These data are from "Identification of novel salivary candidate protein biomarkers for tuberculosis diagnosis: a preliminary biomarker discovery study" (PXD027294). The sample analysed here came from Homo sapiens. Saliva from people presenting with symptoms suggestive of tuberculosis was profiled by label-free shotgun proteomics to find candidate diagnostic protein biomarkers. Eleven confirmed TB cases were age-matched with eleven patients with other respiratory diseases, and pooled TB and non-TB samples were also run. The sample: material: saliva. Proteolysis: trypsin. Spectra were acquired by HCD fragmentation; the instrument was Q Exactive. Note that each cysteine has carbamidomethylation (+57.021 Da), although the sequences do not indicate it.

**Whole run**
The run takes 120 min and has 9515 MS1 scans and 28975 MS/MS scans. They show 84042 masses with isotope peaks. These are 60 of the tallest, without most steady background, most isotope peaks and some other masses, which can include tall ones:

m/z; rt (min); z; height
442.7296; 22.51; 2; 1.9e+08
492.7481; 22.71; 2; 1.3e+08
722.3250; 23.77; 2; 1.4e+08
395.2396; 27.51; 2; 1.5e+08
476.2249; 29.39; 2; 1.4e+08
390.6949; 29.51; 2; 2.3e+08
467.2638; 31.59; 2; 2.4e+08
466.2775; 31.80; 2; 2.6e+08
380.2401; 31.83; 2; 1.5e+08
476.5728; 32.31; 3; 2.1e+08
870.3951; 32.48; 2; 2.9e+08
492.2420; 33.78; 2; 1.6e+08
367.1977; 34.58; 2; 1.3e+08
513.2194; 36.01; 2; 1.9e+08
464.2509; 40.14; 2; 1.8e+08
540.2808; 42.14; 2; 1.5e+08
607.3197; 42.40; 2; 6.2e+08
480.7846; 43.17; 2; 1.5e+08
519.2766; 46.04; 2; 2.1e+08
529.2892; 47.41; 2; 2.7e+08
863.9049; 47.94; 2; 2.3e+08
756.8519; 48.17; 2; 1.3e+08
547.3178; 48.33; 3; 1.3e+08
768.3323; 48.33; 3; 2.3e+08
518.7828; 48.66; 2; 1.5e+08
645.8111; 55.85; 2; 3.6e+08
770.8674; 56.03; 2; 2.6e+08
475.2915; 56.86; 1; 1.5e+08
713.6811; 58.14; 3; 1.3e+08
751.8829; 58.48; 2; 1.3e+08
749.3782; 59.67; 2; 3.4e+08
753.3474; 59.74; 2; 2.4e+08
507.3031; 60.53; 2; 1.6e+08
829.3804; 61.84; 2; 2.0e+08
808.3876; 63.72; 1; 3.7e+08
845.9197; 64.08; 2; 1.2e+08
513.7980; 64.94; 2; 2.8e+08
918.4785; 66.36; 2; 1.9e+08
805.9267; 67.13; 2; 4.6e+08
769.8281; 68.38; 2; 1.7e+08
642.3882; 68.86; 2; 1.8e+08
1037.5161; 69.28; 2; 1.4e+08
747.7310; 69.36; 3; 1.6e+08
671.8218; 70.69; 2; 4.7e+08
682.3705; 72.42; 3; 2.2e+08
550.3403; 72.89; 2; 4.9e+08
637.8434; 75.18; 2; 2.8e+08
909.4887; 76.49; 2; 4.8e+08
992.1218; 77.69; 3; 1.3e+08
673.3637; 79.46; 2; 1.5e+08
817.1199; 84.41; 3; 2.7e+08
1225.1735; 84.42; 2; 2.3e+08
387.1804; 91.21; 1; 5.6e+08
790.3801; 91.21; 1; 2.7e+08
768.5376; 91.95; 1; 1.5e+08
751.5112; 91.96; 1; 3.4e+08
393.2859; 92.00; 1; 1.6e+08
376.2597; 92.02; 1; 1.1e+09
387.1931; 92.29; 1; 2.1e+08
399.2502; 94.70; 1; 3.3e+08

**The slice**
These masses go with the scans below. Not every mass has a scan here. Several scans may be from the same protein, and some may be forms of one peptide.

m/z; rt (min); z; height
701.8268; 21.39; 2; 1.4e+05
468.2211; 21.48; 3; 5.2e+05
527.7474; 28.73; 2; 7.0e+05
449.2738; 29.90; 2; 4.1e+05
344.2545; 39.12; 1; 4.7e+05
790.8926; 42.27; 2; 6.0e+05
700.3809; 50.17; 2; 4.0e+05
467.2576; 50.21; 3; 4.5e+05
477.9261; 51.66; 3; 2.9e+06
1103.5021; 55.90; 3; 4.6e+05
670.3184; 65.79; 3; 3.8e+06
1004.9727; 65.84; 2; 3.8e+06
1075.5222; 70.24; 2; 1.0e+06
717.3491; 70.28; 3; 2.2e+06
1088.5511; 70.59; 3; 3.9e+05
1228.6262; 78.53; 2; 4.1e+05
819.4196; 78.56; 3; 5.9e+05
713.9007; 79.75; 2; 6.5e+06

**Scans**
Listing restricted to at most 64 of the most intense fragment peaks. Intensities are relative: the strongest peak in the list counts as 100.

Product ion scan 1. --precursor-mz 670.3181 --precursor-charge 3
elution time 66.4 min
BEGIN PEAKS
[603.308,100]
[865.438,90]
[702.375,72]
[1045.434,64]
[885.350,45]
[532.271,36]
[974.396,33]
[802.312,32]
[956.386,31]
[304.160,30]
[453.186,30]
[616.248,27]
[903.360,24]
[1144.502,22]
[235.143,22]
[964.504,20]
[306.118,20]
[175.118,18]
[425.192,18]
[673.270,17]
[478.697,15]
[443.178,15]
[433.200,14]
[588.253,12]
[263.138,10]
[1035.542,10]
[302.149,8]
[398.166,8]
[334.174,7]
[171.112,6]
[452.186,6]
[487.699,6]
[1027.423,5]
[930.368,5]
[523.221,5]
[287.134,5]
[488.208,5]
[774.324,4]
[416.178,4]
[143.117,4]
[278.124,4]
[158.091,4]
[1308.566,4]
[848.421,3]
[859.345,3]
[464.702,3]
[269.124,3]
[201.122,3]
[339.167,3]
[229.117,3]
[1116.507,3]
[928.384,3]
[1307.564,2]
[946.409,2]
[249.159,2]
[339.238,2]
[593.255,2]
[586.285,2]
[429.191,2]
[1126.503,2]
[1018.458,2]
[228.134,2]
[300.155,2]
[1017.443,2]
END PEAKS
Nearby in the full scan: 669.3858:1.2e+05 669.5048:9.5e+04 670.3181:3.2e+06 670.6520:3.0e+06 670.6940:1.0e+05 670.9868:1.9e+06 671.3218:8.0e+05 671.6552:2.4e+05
Ions assigned: 175.12 = y1 | 304.16 = y2 | 433.20 = y3 | 532.27 = y4 | 603.31 = y5 | 702.38 = y6 | 865.44 = y7 | 964.50 = y8 | 1035.54 = y9 | 306.12 = b3 | 453.19 = b4 | 616.25 = b5 | 673.27 = b6 | 802.31 = b7 | 903.36 = b8 | 452.19 = b8++ | 974.40 = b9 | 487.70 = b9++ | 1045.43 = b10 | 523.22 = b10++ | 1144.50 = b11 | 1307.56 = b12 | 158.09 = y1-NH3 | 287.13 = y2-NH3 | 416.18 = y3-NH3 | 586.29 = y5-NH3 | 885.35 = b8-H2O | 443.18 = b8-H2O++ | 956.39 = b9-H2O | 478.70 = b9-H2O++ | 1027.42 = b10-H2O | 278.12 = a3 | 425.19 = a4 | 588.25 = a5 | 1017.44 = a10 | 1116.51 = a11 | 143.12 = internal AV-CO | 171.11 = internal AV | 201.12 = internal VE-CO | 229.12 = internal VE | 235.14 = internal VY-CO | 263.14 = internal VY | 300.16 = internal AVE | 334.17 = internal AVY | 1308.57 = b12 13C
Putative IDs: {"[Gln->pyro-Glu]-QGHFYGETAAVYVAVEER": 0.99}
Source protein: Polymeric immunoglobulin receptor (PIGR, P01833)

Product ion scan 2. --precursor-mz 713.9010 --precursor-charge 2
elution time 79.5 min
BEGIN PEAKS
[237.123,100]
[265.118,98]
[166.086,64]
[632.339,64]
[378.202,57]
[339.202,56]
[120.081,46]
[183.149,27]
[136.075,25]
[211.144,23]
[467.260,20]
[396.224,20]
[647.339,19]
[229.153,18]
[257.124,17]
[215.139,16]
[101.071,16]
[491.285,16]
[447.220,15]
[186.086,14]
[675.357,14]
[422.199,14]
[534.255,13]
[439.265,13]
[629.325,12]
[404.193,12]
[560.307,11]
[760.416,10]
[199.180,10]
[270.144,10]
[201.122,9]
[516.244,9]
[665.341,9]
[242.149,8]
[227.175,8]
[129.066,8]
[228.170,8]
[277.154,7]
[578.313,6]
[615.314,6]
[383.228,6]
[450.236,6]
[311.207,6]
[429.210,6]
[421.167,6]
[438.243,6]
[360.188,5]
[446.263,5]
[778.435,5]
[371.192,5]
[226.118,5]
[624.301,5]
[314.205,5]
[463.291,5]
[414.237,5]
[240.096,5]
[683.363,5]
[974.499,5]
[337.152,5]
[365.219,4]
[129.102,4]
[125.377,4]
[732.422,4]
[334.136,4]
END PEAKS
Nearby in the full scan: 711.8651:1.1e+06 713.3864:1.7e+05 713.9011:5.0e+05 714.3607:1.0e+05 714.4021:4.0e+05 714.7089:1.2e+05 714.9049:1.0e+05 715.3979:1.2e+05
Ions assigned: none
Putative IDs: none found

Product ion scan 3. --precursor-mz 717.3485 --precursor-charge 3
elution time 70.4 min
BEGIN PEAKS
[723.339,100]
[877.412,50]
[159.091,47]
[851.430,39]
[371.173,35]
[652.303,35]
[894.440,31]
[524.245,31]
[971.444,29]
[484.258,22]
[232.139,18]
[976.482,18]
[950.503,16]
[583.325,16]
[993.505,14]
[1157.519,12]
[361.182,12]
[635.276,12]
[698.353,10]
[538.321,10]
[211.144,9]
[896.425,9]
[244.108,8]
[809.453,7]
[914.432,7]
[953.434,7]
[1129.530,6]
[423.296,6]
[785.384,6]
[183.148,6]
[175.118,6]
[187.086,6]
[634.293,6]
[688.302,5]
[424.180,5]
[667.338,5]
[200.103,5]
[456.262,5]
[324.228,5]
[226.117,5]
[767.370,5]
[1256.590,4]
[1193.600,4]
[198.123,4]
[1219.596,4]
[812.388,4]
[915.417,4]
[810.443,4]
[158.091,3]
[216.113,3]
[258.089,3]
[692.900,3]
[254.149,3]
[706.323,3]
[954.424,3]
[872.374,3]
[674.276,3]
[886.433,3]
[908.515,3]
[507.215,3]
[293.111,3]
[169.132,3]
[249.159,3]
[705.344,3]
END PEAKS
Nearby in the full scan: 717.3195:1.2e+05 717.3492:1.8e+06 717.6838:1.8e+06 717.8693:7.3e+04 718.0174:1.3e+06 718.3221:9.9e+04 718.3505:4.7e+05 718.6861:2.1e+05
Ions assigned: 175.12 = y1 | 232.14 = y2 | 361.18 = y3 | 524.25 = y4 | 652.30 = y5 | 723.34 = y6 | 894.44 = y7 | 993.51 = y8 | 258.09 = b2 | 371.17 = b3 | 484.26 = b4 | 583.33 = b5 | 698.35 = b6 | 785.38 = b7 | 914.43 = b8 | 971.44 = b9 | 1157.52 = b10 | 1256.59 = b11 | 158.09 = y1-NH3 | 507.22 = y4-NH3 | 634.29 = y5-H2O | 635.28 = y5-NH3 | 877.41 = y7-NH3 | 976.48 = y8-NH3 | 767.37 = b7-H2O | 953.43 = b9-H2O | 456.26 = a4 | 886.43 = a8 | 1129.53 = a10 | 183.15 = internal PL-CO | 200.10 = internal AQ | 211.14 = internal PL | 216.11 = internal GW-CO | 244.11 = internal GW | 293.11 = internal YE | 324.23 = internal PLL | 423.30 = internal PLLV | 538.32 = internal PLLVD | 159.09 = immonium W
Putative IDs: {"CPLLVDSEGWVK[Carbamyl]AQYEGR": 0.90}
Source protein: Polymeric immunoglobulin receptor (PIGR, P01833)

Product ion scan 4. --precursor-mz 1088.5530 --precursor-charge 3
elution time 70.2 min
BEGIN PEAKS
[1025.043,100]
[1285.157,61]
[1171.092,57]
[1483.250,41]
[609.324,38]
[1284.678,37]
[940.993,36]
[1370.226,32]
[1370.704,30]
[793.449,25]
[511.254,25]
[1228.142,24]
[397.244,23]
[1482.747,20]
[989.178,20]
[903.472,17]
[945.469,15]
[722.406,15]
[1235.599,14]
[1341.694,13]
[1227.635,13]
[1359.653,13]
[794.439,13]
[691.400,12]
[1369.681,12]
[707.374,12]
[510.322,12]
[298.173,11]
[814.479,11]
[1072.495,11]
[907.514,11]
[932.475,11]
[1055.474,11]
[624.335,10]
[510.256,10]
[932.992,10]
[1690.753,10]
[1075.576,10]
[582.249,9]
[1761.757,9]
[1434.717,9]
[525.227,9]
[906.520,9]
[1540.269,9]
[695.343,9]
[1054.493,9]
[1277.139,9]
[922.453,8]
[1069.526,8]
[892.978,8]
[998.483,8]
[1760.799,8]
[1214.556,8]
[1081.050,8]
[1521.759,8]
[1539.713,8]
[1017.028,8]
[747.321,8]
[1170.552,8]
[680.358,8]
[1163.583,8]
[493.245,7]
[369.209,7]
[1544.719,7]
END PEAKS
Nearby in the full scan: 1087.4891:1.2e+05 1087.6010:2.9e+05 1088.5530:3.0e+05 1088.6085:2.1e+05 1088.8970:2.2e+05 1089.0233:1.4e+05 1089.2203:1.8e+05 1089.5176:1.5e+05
Ions assigned: 493.25 = y4 | 707.37 = y6 | 940.99 = y17++ | 1025.04 = y19++ | 1171.09 = y21++ | 1227.64 = y22++ | 1285.16 = y23++ | 1341.69 = y24++ | 1434.72 = y26++ | 1483.25 = y27++ | 1540.27 = y28++ | 525.23 = b5 | 582.25 = b6 | 932.48 = y8-NH3 | 1081.05 = y20-NH3++ | 1228.14 = y22++ 13C
Putative IDs: {"SPNPEGIN[Deamidated]IYEPAPPTGPTQRPLETLGNFR": 0.85}
Source protein: F-box only protein 50 (NCCRP1, Q6ZVX7)

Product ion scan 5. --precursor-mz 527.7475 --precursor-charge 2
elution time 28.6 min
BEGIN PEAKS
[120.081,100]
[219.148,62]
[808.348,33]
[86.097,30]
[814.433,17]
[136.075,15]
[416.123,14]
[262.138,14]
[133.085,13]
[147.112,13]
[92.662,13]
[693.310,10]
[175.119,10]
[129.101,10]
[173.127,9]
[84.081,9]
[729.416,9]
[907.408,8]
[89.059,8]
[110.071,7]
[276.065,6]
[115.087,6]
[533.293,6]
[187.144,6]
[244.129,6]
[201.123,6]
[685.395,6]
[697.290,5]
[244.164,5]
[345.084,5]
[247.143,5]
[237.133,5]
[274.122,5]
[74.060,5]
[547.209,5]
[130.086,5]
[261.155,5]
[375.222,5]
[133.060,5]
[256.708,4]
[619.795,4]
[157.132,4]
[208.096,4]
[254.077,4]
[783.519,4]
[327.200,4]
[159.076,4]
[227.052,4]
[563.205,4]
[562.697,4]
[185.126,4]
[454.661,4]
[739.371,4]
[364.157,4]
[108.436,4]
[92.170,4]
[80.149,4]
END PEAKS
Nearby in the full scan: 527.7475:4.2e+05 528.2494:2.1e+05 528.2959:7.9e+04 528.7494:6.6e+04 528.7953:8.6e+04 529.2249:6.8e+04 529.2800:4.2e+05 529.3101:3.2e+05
Ions assigned: 147.11 = y1 | 262.14 = y2 | 375.22 = y3 | 533.29 = y5 | 808.35 = y7 | 907.41 = y8 | 247.14 = b2 | 129.10 = y1-H2O | 130.09 = y1-NH3 | 244.13 = y2-H2O | 219.15 = a2 | 157.13 = internal AI-CO | 159.08 = internal SA | 185.13 = internal AI | 276.07 = internal DC | 84.08 = immonium K-NH3 | 86.10 = immonium L/I | 120.08 = immonium F
Putative IDs: {"FVDCSAIDK": 0.99}
Source protein: Lactoperoxidase (LPO, P22079)

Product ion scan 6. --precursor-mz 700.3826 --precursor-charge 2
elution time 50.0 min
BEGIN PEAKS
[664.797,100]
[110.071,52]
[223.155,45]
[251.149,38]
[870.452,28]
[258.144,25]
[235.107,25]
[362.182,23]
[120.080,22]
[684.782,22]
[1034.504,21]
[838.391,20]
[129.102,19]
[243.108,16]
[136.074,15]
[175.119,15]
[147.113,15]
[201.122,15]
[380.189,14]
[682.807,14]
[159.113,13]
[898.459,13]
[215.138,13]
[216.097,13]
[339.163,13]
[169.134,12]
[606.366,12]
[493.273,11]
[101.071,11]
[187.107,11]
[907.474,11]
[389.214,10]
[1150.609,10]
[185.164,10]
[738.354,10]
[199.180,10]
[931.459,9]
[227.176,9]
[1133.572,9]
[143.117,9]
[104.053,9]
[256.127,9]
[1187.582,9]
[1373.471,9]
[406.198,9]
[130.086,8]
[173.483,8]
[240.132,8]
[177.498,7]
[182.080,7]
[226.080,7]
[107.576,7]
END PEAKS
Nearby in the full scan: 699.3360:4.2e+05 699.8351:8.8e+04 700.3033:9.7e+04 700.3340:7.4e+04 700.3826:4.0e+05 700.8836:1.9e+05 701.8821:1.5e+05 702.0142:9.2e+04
Ions assigned: 147.11 = y1 | 389.21 = y3 | 907.47 = y7 | 251.15 = b2 | 380.19 = b3 | 493.27 = b4 | 606.37 = b5 | 898.46 = b7 | 129.10 = y1-H2O | 130.09 = y1-NH3 | 258.14 = y2-NH3 | 362.18 = b3-H2O | 223.16 = a2 | 101.07 = immonium Q | 110.07 = immonium H | 136.07 = immonium Y
Putative IDs: {"HLEIIYEINQK": 0.99}
Source protein: Glycogen phosphorylase, liver form (PYGL, P06737)

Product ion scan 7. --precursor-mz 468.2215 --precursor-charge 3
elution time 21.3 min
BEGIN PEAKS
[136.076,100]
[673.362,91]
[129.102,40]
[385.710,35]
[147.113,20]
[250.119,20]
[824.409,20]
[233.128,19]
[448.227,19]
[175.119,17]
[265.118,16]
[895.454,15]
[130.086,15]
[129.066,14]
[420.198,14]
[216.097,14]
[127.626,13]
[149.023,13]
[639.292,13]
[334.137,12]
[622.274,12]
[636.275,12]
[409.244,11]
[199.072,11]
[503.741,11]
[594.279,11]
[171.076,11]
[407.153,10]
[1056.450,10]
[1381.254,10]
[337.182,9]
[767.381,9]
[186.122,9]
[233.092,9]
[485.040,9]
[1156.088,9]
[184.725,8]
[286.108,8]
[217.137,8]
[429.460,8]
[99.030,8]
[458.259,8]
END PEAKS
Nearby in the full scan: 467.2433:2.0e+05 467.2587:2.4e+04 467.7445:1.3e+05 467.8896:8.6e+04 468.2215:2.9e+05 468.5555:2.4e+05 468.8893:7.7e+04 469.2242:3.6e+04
Ions assigned: 147.11 = y1 | 409.24 = y3 | 639.29 = y5 | 767.38 = y6 | 824.41 = y7 | 895.45 = y8 | 448.23 = y8++ | 594.28 = y10++ | 216.10 = b2 | 129.10 = y1-H2O | 130.09 = y1-NH3 | 622.27 = y5-NH3 | 503.74 = y9-H2O++ | 199.07 = b2-NH3 | 407.15 = internal NYE | 136.08 = immonium Y
Putative IDs: {"TNYEAGKDDYVK": 0.99}
Source protein: Glutathione S-transferase P (GSTP1, P09211)

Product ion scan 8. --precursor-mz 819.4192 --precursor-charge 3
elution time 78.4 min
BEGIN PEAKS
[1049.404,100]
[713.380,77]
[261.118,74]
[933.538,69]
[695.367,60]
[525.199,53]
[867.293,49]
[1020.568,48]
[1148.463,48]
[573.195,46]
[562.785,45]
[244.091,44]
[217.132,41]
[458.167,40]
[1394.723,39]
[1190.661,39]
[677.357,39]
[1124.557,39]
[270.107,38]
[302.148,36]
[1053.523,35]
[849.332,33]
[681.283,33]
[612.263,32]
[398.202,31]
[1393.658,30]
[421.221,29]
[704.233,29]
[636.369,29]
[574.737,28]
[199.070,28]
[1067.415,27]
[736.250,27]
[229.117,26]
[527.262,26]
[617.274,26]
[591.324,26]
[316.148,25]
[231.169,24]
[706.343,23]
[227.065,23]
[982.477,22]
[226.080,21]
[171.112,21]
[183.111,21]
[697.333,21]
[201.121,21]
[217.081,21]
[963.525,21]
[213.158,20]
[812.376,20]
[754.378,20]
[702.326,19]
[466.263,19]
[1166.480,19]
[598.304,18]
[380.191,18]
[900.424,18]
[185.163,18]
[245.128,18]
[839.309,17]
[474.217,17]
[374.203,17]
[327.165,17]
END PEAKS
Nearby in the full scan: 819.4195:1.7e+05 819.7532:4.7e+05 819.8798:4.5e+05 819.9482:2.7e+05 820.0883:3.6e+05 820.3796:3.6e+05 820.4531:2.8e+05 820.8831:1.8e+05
Ions assigned: 231.17 = y2 | 327.17 = b4 | 398.20 = b5 | 713.38 = b8 | 982.48 = b11 | 1053.52 = b12 | 1124.56 = b13 | 213.16 = y2-H2O | 380.19 = b5-H2O | 695.37 = b8-H2O | 1393.66 = b16-H2O
Putative IDs: {"TGPAATTLPDGAAAESLVESSEVAVI": 0.90}
Source protein: Protein disulfide-isomerase (P4HB, P07237)

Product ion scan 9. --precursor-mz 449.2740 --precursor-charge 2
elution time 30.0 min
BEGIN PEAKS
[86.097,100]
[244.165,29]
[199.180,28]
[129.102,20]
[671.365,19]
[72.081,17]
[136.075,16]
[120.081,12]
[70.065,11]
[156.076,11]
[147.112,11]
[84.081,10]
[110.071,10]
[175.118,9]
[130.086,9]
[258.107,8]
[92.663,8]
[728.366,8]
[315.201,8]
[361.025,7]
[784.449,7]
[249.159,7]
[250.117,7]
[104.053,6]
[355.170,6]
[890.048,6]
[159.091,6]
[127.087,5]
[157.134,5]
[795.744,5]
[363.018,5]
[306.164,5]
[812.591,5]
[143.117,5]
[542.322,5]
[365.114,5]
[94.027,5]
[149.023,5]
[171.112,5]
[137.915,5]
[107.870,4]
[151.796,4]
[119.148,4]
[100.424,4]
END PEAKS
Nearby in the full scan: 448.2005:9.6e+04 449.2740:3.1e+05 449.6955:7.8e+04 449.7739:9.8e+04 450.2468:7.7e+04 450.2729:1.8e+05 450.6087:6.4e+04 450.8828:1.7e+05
Ions assigned: 147.11 = y1 | 244.17 = y2 | 315.20 = y3 | 542.32 = y5 | 671.37 = y6 | 784.45 = y7 | 129.10 = y1-H2O | 130.09 = y1-NH3 | 199.18 = a2 | 143.12 = internal VA-CO | 171.11 = internal VA | 258.11 = internal EQ | 70.07 = immonium P | 72.08 = immonium V | 84.08 = immonium K-NH3 | 86.10 = immonium L/I
Putative IDs: {"LLEQVAPK": 0.99}
Source protein: Plastin-2 (LCP1, P13796)

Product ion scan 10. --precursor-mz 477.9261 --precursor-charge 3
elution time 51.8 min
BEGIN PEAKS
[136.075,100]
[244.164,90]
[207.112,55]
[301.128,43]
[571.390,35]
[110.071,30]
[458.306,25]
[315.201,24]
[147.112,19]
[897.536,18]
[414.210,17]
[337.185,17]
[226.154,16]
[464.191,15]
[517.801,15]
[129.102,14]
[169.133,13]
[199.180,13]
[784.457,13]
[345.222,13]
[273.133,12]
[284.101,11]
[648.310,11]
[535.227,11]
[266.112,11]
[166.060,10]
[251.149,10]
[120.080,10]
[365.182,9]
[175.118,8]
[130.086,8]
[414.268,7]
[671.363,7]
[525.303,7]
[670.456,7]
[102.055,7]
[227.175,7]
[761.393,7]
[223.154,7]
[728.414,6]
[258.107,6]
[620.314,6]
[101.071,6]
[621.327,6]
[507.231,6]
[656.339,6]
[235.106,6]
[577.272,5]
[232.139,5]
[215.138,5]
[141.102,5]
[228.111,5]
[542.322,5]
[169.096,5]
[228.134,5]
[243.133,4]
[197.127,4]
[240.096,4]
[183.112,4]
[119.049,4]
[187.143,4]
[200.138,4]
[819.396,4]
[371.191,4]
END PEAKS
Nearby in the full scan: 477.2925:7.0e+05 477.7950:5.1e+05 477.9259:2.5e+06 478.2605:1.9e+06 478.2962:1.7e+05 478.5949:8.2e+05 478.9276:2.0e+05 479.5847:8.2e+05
Against scan 9, this peptide measures about 534.22 Da heavier. Shared peaks include scan 9's y1, y2, y3, y5, y6 and y7.
Ions assigned: 147.11 = y1 | 244.16 = y2 | 315.20 = y3 | 414.27 = y4 | 542.32 = y5 | 671.36 = y6 | 784.46 = y7 | 897.54 = y8 | 517.80 = y9++ | 235.11 = b2 | 535.23 = b4 | 648.31 = b5 | 761.39 = b6 | 129.10 = y1-H2O | 130.09 = y1-NH3 | 226.15 = y2-H2O | 525.30 = y5-NH3 | 207.11 = a2 | 507.23 = a4 | 620.31 = a5 | 141.10 = internal AP-CO | 169.10 = internal AP | 199.18 = internal LL-CO | 200.14 = internal QV-CO | 215.14 = internal LE-CO | 223.15 = internal HL-CO | 227.18 = internal LL | 228.13 = internal QV | 240.10 = internal EQ-H2O | 243.13 = internal LE | 251.15 = internal HL | 258.11 = internal EQ | 273.13 = internal YH-CO | 301.13 = internal YH | 371.19 = internal LEQ | 414.21 = internal YHL | 464.19 = internal YYH | 577.27 = internal YYHL | 101.07 = immonium Q | 102.06 = immonium E | 110.07 = immonium H | 136.08 = immonium Y
Putative IDs: {"AYYHLLEQVAPK": 0.99}
Source protein: Plastin-2 (LCP1, P13796)

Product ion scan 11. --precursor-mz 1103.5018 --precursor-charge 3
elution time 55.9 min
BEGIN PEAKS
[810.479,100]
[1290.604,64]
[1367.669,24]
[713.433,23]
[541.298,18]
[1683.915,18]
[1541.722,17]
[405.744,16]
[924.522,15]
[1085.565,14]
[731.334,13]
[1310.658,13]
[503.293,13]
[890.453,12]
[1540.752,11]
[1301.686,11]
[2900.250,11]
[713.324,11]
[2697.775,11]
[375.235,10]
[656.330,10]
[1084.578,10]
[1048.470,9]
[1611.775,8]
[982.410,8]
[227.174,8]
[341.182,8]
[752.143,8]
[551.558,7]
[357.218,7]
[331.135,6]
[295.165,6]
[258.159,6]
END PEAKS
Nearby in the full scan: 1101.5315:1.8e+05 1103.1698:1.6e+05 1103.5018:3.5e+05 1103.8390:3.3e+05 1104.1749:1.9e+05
Ions assigned: none
Putative IDs: unassigned

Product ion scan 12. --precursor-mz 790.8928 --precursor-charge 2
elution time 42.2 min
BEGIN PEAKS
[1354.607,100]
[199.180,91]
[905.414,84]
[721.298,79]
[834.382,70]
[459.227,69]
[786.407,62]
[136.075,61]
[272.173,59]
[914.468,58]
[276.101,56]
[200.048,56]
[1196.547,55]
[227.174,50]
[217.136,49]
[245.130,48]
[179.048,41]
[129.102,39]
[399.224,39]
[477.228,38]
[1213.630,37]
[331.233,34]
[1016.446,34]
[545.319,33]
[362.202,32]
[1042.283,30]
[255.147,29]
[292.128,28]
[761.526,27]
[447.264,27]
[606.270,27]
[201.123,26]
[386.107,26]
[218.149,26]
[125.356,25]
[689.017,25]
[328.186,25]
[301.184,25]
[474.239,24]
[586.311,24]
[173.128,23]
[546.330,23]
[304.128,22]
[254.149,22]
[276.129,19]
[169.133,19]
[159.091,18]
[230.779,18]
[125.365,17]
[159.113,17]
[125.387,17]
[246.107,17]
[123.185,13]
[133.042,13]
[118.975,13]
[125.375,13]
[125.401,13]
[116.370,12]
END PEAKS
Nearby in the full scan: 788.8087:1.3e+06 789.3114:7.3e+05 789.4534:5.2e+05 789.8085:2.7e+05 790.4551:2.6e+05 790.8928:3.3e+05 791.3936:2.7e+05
Ions assigned: 362.20 = y3 | 477.23 = y4 | 606.27 = y5 | 721.30 = y6 | 834.38 = y7 | 905.41 = y8 | 1196.55 = y10 | 1354.61 = y12 | 227.17 = b2 | 129.10 = y1-H2O | 1016.45 = y9-NH3 | 199.18 = a2 | 136.08 = immonium Y
Putative IDs: {"ILGTYQAIDEDTNK": 0.99}
Source protein: Desmoglein-3 (DSG3, P32926)

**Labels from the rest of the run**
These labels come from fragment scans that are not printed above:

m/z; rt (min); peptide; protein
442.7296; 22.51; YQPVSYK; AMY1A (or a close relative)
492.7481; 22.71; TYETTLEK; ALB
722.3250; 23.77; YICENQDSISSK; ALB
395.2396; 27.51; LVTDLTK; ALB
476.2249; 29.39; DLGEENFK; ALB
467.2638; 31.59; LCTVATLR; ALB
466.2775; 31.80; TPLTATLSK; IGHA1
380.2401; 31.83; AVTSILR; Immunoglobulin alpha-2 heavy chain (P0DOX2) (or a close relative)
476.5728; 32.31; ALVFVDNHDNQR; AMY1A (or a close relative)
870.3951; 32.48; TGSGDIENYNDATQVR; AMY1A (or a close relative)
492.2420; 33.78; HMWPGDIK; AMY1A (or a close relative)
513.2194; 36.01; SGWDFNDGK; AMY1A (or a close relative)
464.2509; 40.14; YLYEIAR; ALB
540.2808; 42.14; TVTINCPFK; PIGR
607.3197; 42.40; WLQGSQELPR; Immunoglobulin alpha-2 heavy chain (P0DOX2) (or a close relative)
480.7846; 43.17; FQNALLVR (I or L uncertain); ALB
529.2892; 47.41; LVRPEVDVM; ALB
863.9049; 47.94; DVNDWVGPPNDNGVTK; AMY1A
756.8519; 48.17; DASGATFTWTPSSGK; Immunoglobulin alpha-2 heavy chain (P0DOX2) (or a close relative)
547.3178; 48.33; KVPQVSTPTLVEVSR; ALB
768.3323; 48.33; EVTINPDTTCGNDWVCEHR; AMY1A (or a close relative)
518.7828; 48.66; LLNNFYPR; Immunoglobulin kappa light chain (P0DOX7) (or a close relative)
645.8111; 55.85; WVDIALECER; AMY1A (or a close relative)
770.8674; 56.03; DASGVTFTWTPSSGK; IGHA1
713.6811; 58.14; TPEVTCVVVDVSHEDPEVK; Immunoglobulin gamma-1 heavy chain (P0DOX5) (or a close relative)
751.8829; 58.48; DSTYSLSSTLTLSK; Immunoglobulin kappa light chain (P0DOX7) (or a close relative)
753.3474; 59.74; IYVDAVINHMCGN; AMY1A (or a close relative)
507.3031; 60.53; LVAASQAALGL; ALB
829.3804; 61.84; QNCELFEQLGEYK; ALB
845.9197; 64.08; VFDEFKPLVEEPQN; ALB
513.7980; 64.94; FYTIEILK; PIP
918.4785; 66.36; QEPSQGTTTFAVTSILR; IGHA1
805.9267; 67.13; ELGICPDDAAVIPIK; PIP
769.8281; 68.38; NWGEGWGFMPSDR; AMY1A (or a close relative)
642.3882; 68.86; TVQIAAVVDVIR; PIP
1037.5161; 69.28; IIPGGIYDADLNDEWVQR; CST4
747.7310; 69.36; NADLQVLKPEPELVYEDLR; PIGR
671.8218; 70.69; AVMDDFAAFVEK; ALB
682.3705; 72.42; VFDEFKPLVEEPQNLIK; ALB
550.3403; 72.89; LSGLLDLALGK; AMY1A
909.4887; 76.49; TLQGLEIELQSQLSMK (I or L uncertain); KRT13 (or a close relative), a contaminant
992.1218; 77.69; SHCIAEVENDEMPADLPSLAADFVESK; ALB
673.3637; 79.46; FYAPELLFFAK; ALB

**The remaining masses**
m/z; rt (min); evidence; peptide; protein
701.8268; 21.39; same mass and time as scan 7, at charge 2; TNYEAGKDDYVK; GSTP1
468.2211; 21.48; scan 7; TNYEAGKDDYVK; GSTP1
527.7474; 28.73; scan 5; FVDCSAIDK; LPO
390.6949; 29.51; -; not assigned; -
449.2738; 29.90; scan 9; LLEQVAPK; LCP1
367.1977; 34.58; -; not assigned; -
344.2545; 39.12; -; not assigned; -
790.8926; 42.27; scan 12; ILGTYQAIDEDTNK; DSG3
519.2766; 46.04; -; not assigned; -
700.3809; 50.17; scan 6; HLEIIYEINQK; PYGL
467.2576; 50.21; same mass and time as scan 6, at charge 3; HLEIIYEINQK; PYGL
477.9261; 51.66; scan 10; AYYHLLEQVAPK; LCP1
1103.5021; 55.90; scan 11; not assigned; -
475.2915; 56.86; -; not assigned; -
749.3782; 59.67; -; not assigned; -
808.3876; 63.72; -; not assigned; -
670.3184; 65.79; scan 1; [Gln->pyro-Glu]-QGHFYGETAAVYVAVEER; PIGR
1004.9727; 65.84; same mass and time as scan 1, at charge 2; [Gln->pyro-Glu]-QGHFYGETAAVYVAVEER; PIGR
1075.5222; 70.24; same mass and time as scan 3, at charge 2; CPLLVDSEGWVK[Carbamyl]AQYEGR; PIGR
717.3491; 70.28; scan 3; CPLLVDSEGWVK[Carbamyl]AQYEGR; PIGR
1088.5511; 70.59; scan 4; SPNPEGIN[Deamidated]IYEPAPPTGPTQRPLETLGNFR; NCCRP1
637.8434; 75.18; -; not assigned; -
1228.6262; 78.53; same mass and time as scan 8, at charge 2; TGPAATTLPDGAAAESLVESSEVAVI; P4HB
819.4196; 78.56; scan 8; TGPAATTLPDGAAAESLVESSEVAVI; P4HB
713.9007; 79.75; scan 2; not assigned; -
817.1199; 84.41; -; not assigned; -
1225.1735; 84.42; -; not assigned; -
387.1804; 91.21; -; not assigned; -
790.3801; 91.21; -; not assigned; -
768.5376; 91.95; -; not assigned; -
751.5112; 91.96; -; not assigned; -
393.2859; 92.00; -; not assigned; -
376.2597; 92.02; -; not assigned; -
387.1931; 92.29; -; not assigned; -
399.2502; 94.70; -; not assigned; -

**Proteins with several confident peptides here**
- Scans 1 and 3: 2 peptides of Polymeric immunoglobulin receptor (PIGR, P01833). These scans cover residues 395-412 and 548-565 of its 764 residues.
- Scans 9 and 10: 2 peptides of Plastin-2 (LCP1, P13796). These scans cover residues 298-309 of its 627 residues.